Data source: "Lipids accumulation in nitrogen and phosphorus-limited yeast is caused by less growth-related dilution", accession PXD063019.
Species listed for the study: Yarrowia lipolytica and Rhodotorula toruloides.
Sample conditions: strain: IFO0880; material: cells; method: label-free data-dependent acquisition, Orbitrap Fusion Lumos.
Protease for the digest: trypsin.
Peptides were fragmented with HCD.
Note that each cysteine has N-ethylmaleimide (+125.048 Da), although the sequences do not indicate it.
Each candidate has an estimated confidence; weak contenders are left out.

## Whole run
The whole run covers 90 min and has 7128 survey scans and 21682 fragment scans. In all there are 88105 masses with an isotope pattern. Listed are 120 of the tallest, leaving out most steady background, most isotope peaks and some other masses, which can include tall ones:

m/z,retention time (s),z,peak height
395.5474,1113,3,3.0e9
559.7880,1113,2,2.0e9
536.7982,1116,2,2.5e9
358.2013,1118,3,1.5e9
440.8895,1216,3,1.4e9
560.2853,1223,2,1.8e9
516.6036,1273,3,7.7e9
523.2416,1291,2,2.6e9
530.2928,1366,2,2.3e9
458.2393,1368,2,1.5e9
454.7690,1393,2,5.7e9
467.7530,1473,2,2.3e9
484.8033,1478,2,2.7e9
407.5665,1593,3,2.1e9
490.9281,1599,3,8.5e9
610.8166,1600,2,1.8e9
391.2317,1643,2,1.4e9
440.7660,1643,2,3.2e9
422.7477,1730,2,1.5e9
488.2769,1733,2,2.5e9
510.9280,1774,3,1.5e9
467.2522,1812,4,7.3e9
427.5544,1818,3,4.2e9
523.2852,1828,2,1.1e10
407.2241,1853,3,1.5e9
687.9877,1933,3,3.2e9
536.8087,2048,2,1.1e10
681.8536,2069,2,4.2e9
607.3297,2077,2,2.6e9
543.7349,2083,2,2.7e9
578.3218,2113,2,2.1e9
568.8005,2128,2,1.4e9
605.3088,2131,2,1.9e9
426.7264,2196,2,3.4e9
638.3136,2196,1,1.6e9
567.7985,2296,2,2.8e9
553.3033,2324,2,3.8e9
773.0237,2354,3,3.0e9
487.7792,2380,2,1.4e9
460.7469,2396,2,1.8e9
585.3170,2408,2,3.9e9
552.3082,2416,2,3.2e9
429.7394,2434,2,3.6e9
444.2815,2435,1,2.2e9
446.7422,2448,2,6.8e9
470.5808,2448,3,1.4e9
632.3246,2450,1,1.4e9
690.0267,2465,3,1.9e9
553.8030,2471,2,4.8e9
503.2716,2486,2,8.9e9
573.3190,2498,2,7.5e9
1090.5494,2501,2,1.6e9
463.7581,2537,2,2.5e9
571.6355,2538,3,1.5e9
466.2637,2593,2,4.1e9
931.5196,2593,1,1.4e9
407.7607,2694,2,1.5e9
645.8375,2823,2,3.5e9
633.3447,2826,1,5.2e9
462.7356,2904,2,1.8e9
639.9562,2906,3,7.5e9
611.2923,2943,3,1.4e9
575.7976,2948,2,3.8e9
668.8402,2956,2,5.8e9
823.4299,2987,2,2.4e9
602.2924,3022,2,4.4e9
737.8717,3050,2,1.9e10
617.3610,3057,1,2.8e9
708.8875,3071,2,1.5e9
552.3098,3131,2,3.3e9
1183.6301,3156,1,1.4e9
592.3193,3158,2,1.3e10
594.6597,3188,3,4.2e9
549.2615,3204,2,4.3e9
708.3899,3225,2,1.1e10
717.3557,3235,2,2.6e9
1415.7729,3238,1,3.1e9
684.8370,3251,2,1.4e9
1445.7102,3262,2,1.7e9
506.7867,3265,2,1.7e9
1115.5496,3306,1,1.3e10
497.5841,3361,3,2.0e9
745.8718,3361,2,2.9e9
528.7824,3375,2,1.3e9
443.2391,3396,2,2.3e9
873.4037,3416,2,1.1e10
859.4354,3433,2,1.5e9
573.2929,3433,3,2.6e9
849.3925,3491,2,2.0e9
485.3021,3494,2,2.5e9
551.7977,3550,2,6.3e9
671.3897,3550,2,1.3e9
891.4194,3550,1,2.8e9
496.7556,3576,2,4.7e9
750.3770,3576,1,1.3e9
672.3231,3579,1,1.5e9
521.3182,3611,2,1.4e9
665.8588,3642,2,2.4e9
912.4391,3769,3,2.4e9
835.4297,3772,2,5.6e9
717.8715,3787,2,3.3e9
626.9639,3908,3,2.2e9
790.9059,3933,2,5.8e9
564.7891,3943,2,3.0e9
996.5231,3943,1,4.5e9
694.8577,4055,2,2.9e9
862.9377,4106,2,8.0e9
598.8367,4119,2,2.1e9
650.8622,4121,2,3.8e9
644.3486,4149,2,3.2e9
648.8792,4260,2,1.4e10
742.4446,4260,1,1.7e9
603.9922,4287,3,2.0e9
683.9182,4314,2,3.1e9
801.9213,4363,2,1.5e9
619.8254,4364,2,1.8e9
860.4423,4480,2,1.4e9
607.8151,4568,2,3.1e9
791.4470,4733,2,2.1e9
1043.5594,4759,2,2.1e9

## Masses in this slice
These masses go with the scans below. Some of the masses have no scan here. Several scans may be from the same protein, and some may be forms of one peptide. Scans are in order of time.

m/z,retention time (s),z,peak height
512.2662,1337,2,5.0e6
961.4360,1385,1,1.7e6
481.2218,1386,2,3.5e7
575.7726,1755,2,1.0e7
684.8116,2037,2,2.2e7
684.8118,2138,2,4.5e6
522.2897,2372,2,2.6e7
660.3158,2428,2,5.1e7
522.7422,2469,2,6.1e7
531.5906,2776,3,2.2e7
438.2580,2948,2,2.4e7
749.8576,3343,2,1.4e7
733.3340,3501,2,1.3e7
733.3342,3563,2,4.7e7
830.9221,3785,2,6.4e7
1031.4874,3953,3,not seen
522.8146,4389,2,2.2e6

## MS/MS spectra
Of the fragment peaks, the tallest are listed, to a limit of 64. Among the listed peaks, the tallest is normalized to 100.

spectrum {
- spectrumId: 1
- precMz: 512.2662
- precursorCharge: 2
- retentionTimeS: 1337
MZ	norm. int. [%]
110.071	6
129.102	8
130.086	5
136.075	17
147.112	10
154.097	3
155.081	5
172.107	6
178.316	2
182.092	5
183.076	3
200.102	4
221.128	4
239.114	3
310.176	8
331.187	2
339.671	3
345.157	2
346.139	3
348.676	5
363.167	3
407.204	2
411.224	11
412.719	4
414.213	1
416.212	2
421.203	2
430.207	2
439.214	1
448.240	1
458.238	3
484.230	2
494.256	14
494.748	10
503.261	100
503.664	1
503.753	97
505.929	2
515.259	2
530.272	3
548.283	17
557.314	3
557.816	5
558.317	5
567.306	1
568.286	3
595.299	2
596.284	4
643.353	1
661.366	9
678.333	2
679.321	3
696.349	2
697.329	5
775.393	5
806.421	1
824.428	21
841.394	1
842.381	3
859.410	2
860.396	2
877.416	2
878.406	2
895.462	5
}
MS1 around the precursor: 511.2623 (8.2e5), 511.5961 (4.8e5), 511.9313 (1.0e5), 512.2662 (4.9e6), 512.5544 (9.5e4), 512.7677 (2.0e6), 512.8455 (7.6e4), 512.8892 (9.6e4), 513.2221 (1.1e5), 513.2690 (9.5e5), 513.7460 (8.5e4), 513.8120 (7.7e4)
Proposed peptide: QAYLHTYK
ID confidence: 99%
Peak identities:
| m/z | ion |
|---|---|
| 110.071 | imm. H |
| 129.102 | y_1-H2O |
| 130.086 | y_1-NH3 |
| 136.075 | imm. Y |
| 147.112 | y_1 |
| 172.107 | a_2 |
| 182.092 | b_2-H2O |
| 183.076 | b_2-NH3 |
| 200.102 | b_2 |
| 239.114 | HT internal |
| 310.176 | y_2 |
| 331.187 | y_5 2+ |
| 345.157 | b_3-H2O |
| 346.139 | b_3-NH3 |
| 348.676 | b_6-H2O 2+ |
| 363.167 | b_3 |
| 411.224 | y_3 |
| 412.719 | y_6 2+ |
| 414.213 | YLH internal |
| 430.207 | b_7-H2O 2+ |
| 439.214 | b_7 2+ |
| 448.240 | y_7 2+ |
| 458.238 | b_4-H2O |
| 503.261 | precursor-H2O 2+ |
| 503.753 | precursor-NH3 2+ |
| 515.259 | YLHT internal |
| 530.272 | y_4-H2O |
| 548.283 | y_4 |
| 595.299 | b_5-H2O |
| 596.284 | b_5-NH3 |
| 643.353 | y_5-H2O |
| 661.366 | y_5 |
| 696.349 | b_6-H2O |
| 697.329 | b_6-NH3 |
| 806.421 | y_6-H2O |
| 824.428 | y_6 |
| 859.410 | b_7-H2O |
| 860.396 | b_7-NH3 |
| 877.416 | b_7 |
| 895.462 | y_7 |

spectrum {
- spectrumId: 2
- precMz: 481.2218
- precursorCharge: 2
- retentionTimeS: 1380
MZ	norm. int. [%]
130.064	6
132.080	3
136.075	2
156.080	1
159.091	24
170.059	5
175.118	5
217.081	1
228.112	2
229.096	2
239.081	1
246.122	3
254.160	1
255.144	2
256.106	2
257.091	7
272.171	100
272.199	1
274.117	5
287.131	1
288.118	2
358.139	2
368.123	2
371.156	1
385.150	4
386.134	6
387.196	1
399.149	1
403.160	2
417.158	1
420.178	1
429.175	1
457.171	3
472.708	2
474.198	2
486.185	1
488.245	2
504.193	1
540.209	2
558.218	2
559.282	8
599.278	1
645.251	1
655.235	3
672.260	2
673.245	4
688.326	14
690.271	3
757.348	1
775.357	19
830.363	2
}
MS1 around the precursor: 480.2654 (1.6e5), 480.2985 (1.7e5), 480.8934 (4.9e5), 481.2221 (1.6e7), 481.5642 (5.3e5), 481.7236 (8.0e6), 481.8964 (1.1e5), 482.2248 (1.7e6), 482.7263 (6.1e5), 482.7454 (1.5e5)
Proposed peptide: WSEATDPR
ID confidence: 99%
Peak identities:
| m/z | ion |
|---|---|
| 159.091 | imm. W |
| 175.118 | y_1 |
| 217.081 | SE internal |
| 246.122 | a_2 |
| 254.160 | y_2-H2O |
| 255.144 | y_2-NH3 |
| 256.106 | b_2-H2O |
| 272.171 | y_2 |
| 274.117 | b_2 |
| 288.118 | SEA internal |
| 385.150 | b_3-H2O |
| 387.196 | y_3 |
| 403.160 | b_3 |
| 417.158 | EATD internal |
| 472.708 | precursor-NH3 2+ |
| 474.198 | b_4 |
| 488.245 | y_4 |
| 559.282 | y_5 |
| 672.260 | b_6-H2O |
| 688.326 | y_6 |
| 690.271 | b_6 |
| 757.348 | y_7-H2O |
| 775.357 | y_7 |

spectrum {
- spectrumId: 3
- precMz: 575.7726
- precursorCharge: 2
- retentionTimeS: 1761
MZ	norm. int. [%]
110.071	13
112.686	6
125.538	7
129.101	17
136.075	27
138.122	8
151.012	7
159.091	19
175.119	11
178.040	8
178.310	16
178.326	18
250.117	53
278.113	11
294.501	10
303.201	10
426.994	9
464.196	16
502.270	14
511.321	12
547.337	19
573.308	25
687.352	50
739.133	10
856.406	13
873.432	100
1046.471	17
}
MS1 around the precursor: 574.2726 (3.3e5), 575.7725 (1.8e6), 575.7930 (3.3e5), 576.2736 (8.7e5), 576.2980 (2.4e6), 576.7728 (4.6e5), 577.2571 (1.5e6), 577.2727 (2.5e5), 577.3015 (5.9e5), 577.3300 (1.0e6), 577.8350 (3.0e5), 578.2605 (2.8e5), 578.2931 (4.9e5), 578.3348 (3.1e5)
Proposed peptide: NYWNAQQAR
ID confidence: 99%
Peak identities:
| m/z | ion |
|---|---|
| 136.075 | imm. Y |
| 159.091 | imm. W |
| 175.119 | y_1 |
| 250.117 | a_2 |
| 278.113 | b_2 |
| 464.196 | b_3 |
| 502.270 | y_4 |
| 573.308 | y_5 |
| 687.352 | y_6 |
| 856.406 | y_7-NH3 |
| 873.432 | y_7 |

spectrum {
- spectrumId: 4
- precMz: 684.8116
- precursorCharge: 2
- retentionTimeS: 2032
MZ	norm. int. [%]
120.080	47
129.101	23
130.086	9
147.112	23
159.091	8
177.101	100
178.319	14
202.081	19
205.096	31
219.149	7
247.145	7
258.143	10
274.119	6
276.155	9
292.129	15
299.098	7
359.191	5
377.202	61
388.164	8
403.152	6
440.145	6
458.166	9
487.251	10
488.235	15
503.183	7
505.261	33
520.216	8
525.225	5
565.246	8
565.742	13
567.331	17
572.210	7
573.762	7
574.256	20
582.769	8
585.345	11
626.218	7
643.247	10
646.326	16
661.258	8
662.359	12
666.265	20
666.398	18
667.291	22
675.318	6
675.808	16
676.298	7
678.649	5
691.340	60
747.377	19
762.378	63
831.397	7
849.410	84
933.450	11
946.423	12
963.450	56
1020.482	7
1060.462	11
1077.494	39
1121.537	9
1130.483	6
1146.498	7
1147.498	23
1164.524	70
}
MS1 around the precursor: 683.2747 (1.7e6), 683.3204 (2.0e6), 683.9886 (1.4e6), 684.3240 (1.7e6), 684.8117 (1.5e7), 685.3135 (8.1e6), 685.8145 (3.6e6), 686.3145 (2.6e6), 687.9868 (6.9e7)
Proposed peptide: GFSNNSAWQTEK
ID confidence: 99%
Peak identities:
| m/z | ion |
|---|---|
| 120.080 | imm. F |
| 129.101 | y_1-H2O |
| 130.086 | y_1-NH3 |
| 147.112 | y_1 |
| 159.091 | imm. W |
| 177.101 | a_2 |
| 202.081 | SN internal |
| 205.096 | b_2 |
| 258.143 | y_2-H2O |
| 274.119 | b_3-H2O |
| 276.155 | y_2 |
| 292.129 | b_3 |
| 359.191 | y_3-H2O |
| 377.202 | y_3 |
| 388.164 | b_4-H2O |
| 487.251 | y_4-H2O |
| 488.235 | y_4-NH3 |
| 503.183 | b_5-NH3 |
| 505.261 | y_4 |
| 520.216 | b_5 |
| 573.762 | y_10-H2O 2+ |
| 574.256 | y_10-NH3 2+ |
| 582.769 | y_10 2+ |
| 661.258 | b_7-NH3 |
| 675.808 | precursor-H2O 2+ |
| 676.298 | precursor-NH3 2+ |
| 691.340 | y_5 |
| 762.378 | y_6 |
| 831.397 | y_7-H2O |
| 849.410 | y_7 |
| 946.423 | y_8-NH3 |
| 963.450 | y_8 |
| 1060.462 | y_9-NH3 |
| 1077.494 | y_9 |
| 1147.498 | y_10-NH3 |
| 1164.524 | y_10 |

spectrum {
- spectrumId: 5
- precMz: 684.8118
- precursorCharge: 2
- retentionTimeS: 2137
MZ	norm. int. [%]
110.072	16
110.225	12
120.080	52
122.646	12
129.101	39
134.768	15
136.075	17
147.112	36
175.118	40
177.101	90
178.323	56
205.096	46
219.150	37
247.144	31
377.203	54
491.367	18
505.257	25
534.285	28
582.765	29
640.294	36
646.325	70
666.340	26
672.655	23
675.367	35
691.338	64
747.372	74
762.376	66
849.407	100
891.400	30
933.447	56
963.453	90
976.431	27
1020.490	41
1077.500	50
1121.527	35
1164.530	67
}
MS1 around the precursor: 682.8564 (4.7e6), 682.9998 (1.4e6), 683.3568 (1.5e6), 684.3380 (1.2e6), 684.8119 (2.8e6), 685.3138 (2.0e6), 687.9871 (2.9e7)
Same precursor as scan 4, but 2 min later. The peaks in common include that scan's y_4, y_5, y_6, y_7, y_8, y_9, y_10 and y_10 2+.
Proposed peptide: GFSNNSAWQTEK
ID confidence: 99%
Peak identities:
| m/z | ion |
|---|---|
| 120.080 | imm. F |
| 129.101 | y_1-H2O |
| 147.112 | y_1 |
| 177.101 | a_2 |
| 205.096 | b_2 |
| 377.203 | y_3 |
| 505.257 | y_4 |
| 582.765 | y_10 2+ |
| 691.338 | y_5 |
| 762.376 | y_6 |
| 849.407 | y_7 |
| 963.453 | y_8 |
| 1077.500 | y_9 |
| 1164.530 | y_10 |

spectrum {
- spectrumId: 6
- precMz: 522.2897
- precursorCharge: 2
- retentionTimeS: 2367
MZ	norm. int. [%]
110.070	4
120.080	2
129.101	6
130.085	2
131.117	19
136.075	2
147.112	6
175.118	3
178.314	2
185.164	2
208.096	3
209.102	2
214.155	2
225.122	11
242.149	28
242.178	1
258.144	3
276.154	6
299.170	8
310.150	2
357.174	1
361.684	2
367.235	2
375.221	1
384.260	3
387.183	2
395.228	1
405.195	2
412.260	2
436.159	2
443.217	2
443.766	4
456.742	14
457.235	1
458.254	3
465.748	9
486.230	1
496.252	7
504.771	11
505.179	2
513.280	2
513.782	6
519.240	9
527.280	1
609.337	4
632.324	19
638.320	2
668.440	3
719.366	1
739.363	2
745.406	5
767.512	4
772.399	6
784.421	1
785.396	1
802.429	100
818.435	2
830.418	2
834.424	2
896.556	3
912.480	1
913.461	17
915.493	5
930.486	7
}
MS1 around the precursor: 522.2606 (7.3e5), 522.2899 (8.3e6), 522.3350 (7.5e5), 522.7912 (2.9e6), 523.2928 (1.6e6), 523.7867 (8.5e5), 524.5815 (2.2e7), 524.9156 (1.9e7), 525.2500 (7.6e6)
Proposed peptide: LQGILNEEK
ID confidence: 99%
Peak identities:
| m/z | ion |
|---|---|
| 129.101 | y_1-H2O |
| 130.085 | y_1-NH3 |
| 147.112 | y_1 |
| 214.155 | a_2 |
| 225.122 | b_2-NH3 |
| 242.149 | b_2 |
| 258.144 | y_2-H2O |
| 276.154 | y_2 |
| 299.170 | b_3 |
| 357.174 | LNE internal |
| 384.260 | a_4 |
| 387.183 | y_3-H2O |
| 395.228 | b_4-NH3 |
| 405.195 | y_3 |
| 412.260 | b_4 |
| 456.742 | y_8-H2O 2+ |
| 457.235 | y_8-NH3 2+ |
| 465.748 | y_8 2+ |
| 513.280 | precursor-H2O 2+ |
| 513.782 | precursor-NH3 2+ |
| 519.240 | y_4 |
| 632.324 | y_5 |
| 745.406 | y_6 |
| 784.421 | y_7-H2O |
| 785.396 | y_7-NH3 |
| 802.429 | y_7 |
| 912.480 | y_8-H2O |
| 913.461 | y_8-NH3 |
| 930.486 | y_8 |

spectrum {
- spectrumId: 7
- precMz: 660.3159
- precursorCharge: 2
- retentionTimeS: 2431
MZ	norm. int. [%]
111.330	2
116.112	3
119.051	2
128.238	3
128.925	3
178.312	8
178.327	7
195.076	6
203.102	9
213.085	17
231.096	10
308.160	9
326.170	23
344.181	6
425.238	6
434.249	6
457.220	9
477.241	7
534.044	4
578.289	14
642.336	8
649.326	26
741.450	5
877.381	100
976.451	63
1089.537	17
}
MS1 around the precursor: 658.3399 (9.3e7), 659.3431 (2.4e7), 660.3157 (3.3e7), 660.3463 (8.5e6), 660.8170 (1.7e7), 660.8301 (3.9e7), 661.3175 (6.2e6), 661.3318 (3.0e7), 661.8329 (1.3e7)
Proposed peptide: ETIVCATTNSR
ID confidence: 99%
Peak identities:
| m/z | ion |
|---|---|
| 203.102 | a_2 |
| 213.085 | b_2-H2O |
| 231.096 | b_2 |
| 326.170 | b_3-H2O |
| 344.181 | b_3 |
| 425.238 | b_4-H2O |
| 477.241 | y_4 |
| 578.289 | y_5 |
| 649.326 | y_6 |
| 877.381 | y_7 |
| 976.451 | y_8 |
| 1089.537 | y_9 |

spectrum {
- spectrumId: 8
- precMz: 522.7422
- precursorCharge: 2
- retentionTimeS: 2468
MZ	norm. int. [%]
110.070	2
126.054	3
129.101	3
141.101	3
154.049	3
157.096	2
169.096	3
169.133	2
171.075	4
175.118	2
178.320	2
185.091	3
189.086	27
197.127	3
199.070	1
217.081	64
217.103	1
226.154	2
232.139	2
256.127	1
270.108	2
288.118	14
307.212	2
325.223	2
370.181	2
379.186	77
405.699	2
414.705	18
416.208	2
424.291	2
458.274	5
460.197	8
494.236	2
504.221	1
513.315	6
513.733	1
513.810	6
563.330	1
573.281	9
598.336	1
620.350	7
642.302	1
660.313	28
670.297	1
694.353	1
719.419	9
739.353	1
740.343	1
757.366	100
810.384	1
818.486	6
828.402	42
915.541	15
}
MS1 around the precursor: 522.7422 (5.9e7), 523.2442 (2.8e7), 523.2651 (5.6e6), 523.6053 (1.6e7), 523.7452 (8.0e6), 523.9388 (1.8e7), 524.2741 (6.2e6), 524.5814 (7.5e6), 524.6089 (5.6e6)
Proposed peptide: SEAPSLCGR
ID confidence: 99%
Peak identities:
| m/z | ion |
|---|---|
| 141.101 | AP-CO internal |
| 157.096 | PS-CO internal |
| 169.096 | AP internal |
| 175.118 | y_1 |
| 185.091 | PS internal |
| 189.086 | a_2 |
| 199.070 | b_2-H2O |
| 217.081 | b_2 |
| 232.139 | y_2 |
| 256.127 | APS internal |
| 270.108 | b_3-H2O |
| 288.118 | b_3 |
| 370.181 | y_6-H2O 2+ |
| 379.186 | y_6 2+ |
| 405.699 | y_7-H2O 2+ |
| 414.705 | y_7 2+ |
| 460.197 | y_3 |
| 513.733 | precursor-H2O 2+ |
| 573.281 | y_4 |
| 642.302 | y_5-H2O |
| 660.313 | y_5 |
| 739.353 | y_6-H2O |
| 740.343 | y_6-NH3 |
| 757.366 | y_6 |
| 810.384 | y_7-H2O |
| 828.402 | y_7 |

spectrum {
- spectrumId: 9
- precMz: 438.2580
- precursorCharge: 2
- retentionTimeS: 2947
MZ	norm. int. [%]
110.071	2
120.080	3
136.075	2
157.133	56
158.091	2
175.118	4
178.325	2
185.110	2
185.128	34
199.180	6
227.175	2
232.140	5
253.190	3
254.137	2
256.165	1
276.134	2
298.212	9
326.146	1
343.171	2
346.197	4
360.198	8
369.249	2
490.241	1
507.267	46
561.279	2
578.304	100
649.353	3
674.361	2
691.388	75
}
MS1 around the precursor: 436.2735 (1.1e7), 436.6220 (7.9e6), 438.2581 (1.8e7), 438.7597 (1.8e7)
Proposed peptide: ALIAFQGR
ID confidence: 99%
Peak identities:
| m/z | ion |
|---|---|
| 120.080 | imm. F |
| 157.133 | a_2 |
| 158.091 | y_1-NH3 |
| 175.118 | y_1 |
| 185.128 | b_2 |
| 199.180 | LI-CO internal |
| 227.175 | LI internal |
| 232.140 | y_2 |
| 254.137 | y_4 2+ |
| 276.134 | FQ internal |
| 298.212 | b_3 |
| 343.171 | y_3-NH3 |
| 346.197 | y_6 2+ |
| 360.198 | y_3 |
| 369.249 | b_4 |
| 490.241 | y_4-NH3 |
| 507.267 | y_4 |
| 561.279 | y_5-NH3 |
| 578.304 | y_5 |
| 674.361 | y_6-NH3 |
| 691.388 | y_6 |

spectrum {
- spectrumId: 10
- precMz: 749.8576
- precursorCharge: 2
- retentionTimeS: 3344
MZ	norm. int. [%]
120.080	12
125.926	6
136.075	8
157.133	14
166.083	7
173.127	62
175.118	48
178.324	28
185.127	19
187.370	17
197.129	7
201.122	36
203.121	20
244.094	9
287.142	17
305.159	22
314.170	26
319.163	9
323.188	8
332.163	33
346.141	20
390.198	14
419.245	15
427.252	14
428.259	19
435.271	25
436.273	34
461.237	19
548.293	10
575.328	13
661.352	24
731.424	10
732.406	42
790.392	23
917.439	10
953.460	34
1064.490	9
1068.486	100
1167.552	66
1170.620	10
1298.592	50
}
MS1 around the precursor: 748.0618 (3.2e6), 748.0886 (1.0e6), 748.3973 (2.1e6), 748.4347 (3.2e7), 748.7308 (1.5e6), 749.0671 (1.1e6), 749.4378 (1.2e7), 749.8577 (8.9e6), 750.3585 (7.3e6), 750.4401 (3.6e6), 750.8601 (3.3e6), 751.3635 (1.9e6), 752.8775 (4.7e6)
Proposed peptide: SIMVDYETVAAGDK
ID confidence: 99%
Peak identities:
| m/z | ion |
|---|---|
| 136.075 | imm. Y |
| 173.127 | a_2 |
| 201.122 | b_2 |
| 244.094 | AGD internal |
| 319.163 | y_3 |
| 332.163 | b_3 |
| 346.141 | MVD internal |
| 390.198 | y_4 |
| 461.237 | y_5 |
| 661.352 | y_7 |
| 790.392 | y_8 |
| 953.460 | y_9 |
| 1068.486 | y_10 |
| 1167.552 | y_11 |
| 1298.592 | y_12 |

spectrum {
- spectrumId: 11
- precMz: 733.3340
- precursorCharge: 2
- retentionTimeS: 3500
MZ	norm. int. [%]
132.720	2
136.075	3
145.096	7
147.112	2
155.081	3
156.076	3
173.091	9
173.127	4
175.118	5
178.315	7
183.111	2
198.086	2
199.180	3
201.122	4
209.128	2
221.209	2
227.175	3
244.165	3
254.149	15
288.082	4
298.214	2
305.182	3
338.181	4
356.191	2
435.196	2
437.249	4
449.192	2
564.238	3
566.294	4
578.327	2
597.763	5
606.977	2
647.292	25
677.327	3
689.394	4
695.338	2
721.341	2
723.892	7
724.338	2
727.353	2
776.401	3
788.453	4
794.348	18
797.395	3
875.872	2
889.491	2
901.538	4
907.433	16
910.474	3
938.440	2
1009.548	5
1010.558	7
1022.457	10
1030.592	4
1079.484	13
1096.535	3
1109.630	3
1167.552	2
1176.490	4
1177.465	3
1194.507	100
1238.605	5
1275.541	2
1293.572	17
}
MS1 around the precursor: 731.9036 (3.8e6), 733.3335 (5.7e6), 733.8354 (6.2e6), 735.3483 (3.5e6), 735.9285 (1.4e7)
Proposed peptide: ATVDGDLCEVYR
ID confidence: 99%
Peak identities:
| m/z | ion |
|---|---|
| 136.075 | imm. Y |
| 145.096 | a_2 |
| 155.081 | b_2-H2O |
| 173.091 | b_2 |
| 173.127 | TV-CO internal |
| 175.118 | y_1 |
| 183.111 | TV-H2O internal |
| 201.122 | TV internal |
| 244.165 | a_3 |
| 254.149 | b_3-H2O |
| 288.082 | DGD internal |
| 338.181 | y_2 |
| 437.249 | y_3 |
| 566.294 | y_4 |
| 597.763 | y_9 2+ |
| 647.292 | y_10 2+ |
| 794.348 | y_5 |
| 907.433 | y_6 |
| 1022.457 | y_7 |
| 1079.484 | y_8 |
| 1176.490 | y_9-H2O |
| 1194.507 | y_9 |
| 1293.572 | y_10 |

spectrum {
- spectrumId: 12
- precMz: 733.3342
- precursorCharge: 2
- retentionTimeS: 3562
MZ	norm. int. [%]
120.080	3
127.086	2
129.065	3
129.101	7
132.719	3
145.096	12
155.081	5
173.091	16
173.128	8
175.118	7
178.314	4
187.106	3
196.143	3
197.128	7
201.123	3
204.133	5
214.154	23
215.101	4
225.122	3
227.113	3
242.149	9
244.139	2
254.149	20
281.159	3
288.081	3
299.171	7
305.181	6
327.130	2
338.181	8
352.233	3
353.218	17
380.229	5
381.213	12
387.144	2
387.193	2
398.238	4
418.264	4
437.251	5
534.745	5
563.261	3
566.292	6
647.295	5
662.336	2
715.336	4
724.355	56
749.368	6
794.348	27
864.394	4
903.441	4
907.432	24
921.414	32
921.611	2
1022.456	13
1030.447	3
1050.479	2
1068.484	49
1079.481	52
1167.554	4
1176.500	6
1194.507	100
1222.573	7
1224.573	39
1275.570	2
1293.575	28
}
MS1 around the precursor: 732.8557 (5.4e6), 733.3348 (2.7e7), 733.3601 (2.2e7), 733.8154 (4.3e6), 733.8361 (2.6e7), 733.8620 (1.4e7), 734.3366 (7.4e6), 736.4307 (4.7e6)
The same precursor as scan 11. The peaks in common include that scan's y_4, y_5, y_6, y_7, y_8, y_9, y_10 and y_10 2+.
Proposed peptide: ATVDGDLCEVYR
ID confidence: 99%
Peak identities:
| m/z | ion |
|---|---|
| 145.096 | a_2 |
| 155.081 | b_2-H2O |
| 173.091 | b_2 |
| 173.128 | TV-CO internal |
| 175.118 | y_1 |
| 187.106 | VD-CO internal |
| 201.123 | TV internal |
| 215.101 | VD internal |
| 254.149 | b_3-H2O |
| 288.081 | DGD internal |
| 338.181 | y_2 |
| 437.251 | y_3 |
| 566.292 | y_4 |
| 647.295 | y_10 2+ |
| 794.348 | y_5 |
| 907.432 | y_6 |
| 1022.456 | y_7 |
| 1079.481 | y_8 |
| 1176.500 | y_9-H2O |
| 1194.507 | y_9 |
| 1275.570 | y_10-H2O |
| 1293.575 | y_10 |
Likely co-fragmented peptide: QIGVFGDSEDLTGK (2+), giving y_2 204.133, b_2 242.149, b_3 299.171, y_3 305.181, b_4 398.238, y_4 418.264, y_6 662.336, y_7 749.368, y_8 864.394, y_9 921.414, y_10 1068.484, y_11 1167.554, y_12 1224.573

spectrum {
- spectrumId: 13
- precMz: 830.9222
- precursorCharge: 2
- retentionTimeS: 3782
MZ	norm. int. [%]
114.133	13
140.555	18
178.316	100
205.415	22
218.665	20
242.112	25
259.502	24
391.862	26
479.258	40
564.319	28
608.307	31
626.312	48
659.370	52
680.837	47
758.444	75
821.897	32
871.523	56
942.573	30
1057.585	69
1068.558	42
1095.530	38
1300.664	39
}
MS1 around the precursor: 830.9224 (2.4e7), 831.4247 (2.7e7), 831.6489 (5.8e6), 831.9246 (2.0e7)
Proposed peptide: GTTTDQDALVEALQAK
ID confidence: 90%
Peak identities:
| m/z | ion |
|---|---|
| 242.112 | b_3-H2O |
| 659.370 | y_6 |
| 758.444 | y_7 |
| 871.523 | y_8 |
| 942.573 | y_9 |
| 1057.585 | y_10 |
| 1300.664 | y_12 |

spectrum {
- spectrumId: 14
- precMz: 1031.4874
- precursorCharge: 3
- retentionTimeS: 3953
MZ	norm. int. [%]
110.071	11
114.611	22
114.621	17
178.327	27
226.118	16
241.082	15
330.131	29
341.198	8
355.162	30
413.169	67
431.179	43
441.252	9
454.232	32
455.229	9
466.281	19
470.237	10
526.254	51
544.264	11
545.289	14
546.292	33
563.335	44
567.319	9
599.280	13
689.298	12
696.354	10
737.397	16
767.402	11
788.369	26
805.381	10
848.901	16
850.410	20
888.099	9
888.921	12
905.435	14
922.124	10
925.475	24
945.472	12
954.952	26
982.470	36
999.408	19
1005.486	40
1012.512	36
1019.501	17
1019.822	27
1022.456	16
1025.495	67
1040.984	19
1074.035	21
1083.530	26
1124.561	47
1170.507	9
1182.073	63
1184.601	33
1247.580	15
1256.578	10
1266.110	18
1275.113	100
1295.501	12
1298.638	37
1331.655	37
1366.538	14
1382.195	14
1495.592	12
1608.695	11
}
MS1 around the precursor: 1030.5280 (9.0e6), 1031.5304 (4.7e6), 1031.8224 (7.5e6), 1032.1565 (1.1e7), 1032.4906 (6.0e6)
Proposed peptide: (ac)-TDATLWDTHSLLSSSHNTASSTSSPPPPR
ID confidence: 99%
Peak identities:
| m/z | ion |
|---|---|
| 110.071 | imm. H |
| 241.082 | b_2-H2O |
| 330.131 | b_3 |
| 413.169 | b_4-H2O |
| 431.179 | b_4 |
| 454.232 | y_9-H2O 2+ |
| 466.281 | y_4 |
| 526.254 | b_5-H2O |
| 544.264 | b_5 |
| 563.335 | y_5 |
| 737.397 | y_7 |
| 805.381 | y_16 2+ |
| 848.901 | y_17 2+ |
| 888.921 | b_16-H2O 2+ |
| 905.435 | y_18 2+ |
| 925.475 | y_9 |
| 945.472 | y_27 3+ |
| 954.952 | b_17 2+ |
| 1005.486 | y_20 2+ |
| 1012.512 | y_10 |
| 1025.495 | precursor-H2O 3+ |
| 1040.984 | b_19 2+ |
| 1074.035 | y_21 2+ |
| 1083.530 | y_11 |
| 1124.561 | y_22 2+ |
| 1170.507 | b_10 |
| 1182.073 | y_23 2+ |
| 1184.601 | y_12 |
| 1256.578 | b_24-H2O 2+ |
| 1266.110 | y_24-H2O 2+ |
| 1275.113 | y_24 2+ |
| 1298.638 | y_13 |
| 1331.655 | y_25 2+ |
| 1382.195 | y_26 2+ |

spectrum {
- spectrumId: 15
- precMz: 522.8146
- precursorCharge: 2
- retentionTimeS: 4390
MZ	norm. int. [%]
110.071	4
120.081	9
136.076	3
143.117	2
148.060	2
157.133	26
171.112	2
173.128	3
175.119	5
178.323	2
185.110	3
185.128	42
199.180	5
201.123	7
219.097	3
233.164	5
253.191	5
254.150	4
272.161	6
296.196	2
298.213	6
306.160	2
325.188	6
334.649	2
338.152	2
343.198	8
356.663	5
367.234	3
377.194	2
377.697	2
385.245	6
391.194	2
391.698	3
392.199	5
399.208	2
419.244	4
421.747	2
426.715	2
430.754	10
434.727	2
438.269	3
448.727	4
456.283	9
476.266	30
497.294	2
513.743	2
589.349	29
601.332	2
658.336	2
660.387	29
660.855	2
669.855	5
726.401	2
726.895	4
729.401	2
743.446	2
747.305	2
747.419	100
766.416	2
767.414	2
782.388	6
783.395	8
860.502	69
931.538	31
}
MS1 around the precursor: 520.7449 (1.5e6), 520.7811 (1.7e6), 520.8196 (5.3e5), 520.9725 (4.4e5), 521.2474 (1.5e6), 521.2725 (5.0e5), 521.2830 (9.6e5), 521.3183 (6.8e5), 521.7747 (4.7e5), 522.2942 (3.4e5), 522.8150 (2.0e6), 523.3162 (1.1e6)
Proposed peptide: IAISALGLMR
ID confidence: 99%
Peak identities:
| m/z | ion |
|---|---|
| 143.117 | LG-CO internal |
| 157.133 | a_2 |
| 171.112 | LG internal |
| 173.128 | IS-CO internal |
| 175.119 | y_1 |
| 185.128 | b_2 |
| 201.123 | IS internal |
| 254.150 | AIS-H2O internal |
| 272.161 | AIS internal |
| 298.213 | b_3 |
| 306.160 | y_2 |
| 343.198 | AISA internal |
| 367.234 | b_4-H2O |
| 385.245 | b_4 |
| 419.244 | y_3 |
| 421.747 | y_8-H2O 2+ |
| 430.754 | y_8 2+ |
| 438.269 | b_5-H2O |
| 456.283 | b_5 |
| 476.266 | y_4 |
| 589.349 | y_5 |
| 660.387 | y_6 |
| 729.401 | y_7-H2O |
| 747.419 | y_7 |
| 860.502 | y_8 |
| 931.538 | y_9 |

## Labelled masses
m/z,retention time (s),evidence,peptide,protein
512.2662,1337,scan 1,QAYLHTYK,Pre-mRNA-splicing factor RSE1 (A0A0K3CL64)
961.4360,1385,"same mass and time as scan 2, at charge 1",WSEATDPR,Pre-mRNA-splicing factor RSE1 (A0A0K3CL64)
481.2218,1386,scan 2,WSEATDPR,Pre-mRNA-splicing factor RSE1 (A0A0K3CL64)
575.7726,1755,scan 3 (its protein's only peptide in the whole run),NYWNAQQAR,BY PROTMAP: gi|472585203|gb|EMS22769.1| transcriptional activator Myb [Rhodosporidium toruloides NP11] gi|647400030|emb|CDR45123.1| RHTO0S10e05248g1_1 [Rhodosporidium toruloides] (A0A0K3CCE1) (rests on one peptide)
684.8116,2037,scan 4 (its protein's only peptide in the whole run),GFSNNSAWQTEK,NADH dehydrogenase [ubiquinone] 1 alpha subcomplex subunit 1 (A0A2T0A5D5) (rests on one peptide)
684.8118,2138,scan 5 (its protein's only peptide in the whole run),GFSNNSAWQTEK,NADH dehydrogenase [ubiquinone] 1 alpha subcomplex subunit 1 (A0A2T0A5D5) (rests on one peptide)
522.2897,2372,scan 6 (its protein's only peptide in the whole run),LQGILNEEK,BY PROTMAP: gi|472587554|gb|EMS25050.1| optic atrophy 3-like family protein [Rhodosporidium toruloides NP11] gi|647398602|emb|CDR42649.1| RHTO0S07e02564g1_1 [Rhodosporidium toruloides] (A0A0K3CKT2) (rests on one peptide)
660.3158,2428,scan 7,ETIVCATTNSR,Pre-mRNA-splicing factor RSE1 (A0A0K3CL64)
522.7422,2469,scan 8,SEAPSLCGR,Pre-mRNA-splicing factor RSE1 (A0A0K3CL64)
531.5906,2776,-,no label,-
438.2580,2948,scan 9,ALIAFQGR,Pre-mRNA-splicing factor RSE1 (A0A0K3CL64)
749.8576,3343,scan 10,SIMVDYETVAAGDK,Pre-mRNA-splicing factor RSE1 (A0A0K3CL64)
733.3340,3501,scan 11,ATVDGDLCEVYR,Pre-mRNA-splicing factor RSE1 (A0A0K3CL64)
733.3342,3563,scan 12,ATVDGDLCEVYR,Pre-mRNA-splicing factor RSE1 (A0A0K3CL64)
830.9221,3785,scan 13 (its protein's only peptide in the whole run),GTTTDQDALVEALQAK,RHTO0S01e03818g1_1 (A0A061ALM3) (rests on one peptide)
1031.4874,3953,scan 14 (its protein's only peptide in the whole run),(ac)-TDATLWDTHSLLSSSHNTASSTSSPPPPR,Thiamine pyrophosphokinase (A0A0K3CGY7) (rests on one peptide)
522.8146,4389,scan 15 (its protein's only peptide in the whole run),IAISALGLMR,BY PROTMAP: gi|472587140|gb|EMS24639.1| clock controlled protein [Rhodosporidium toruloides NP11] gi|647394674|emb|CDR35907.1| RHTO0S01e09890g1_1 [Rhodosporidium toruloides] (A0A0K3C6W6) (rests on one peptide)

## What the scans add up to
- Scans 1, 2, 7, 8, 9, 10, 11 and 12: 7 peptides of Pre-mRNA-splicing factor RSE1 (FGENESH: predicted gene_7.187, A0A0K3CL64). These scans cover residues 226-233, 558-568, 918-925, 947-954, 1032-1045, 1146-1154 and 1168-1179 of its 1212 residues.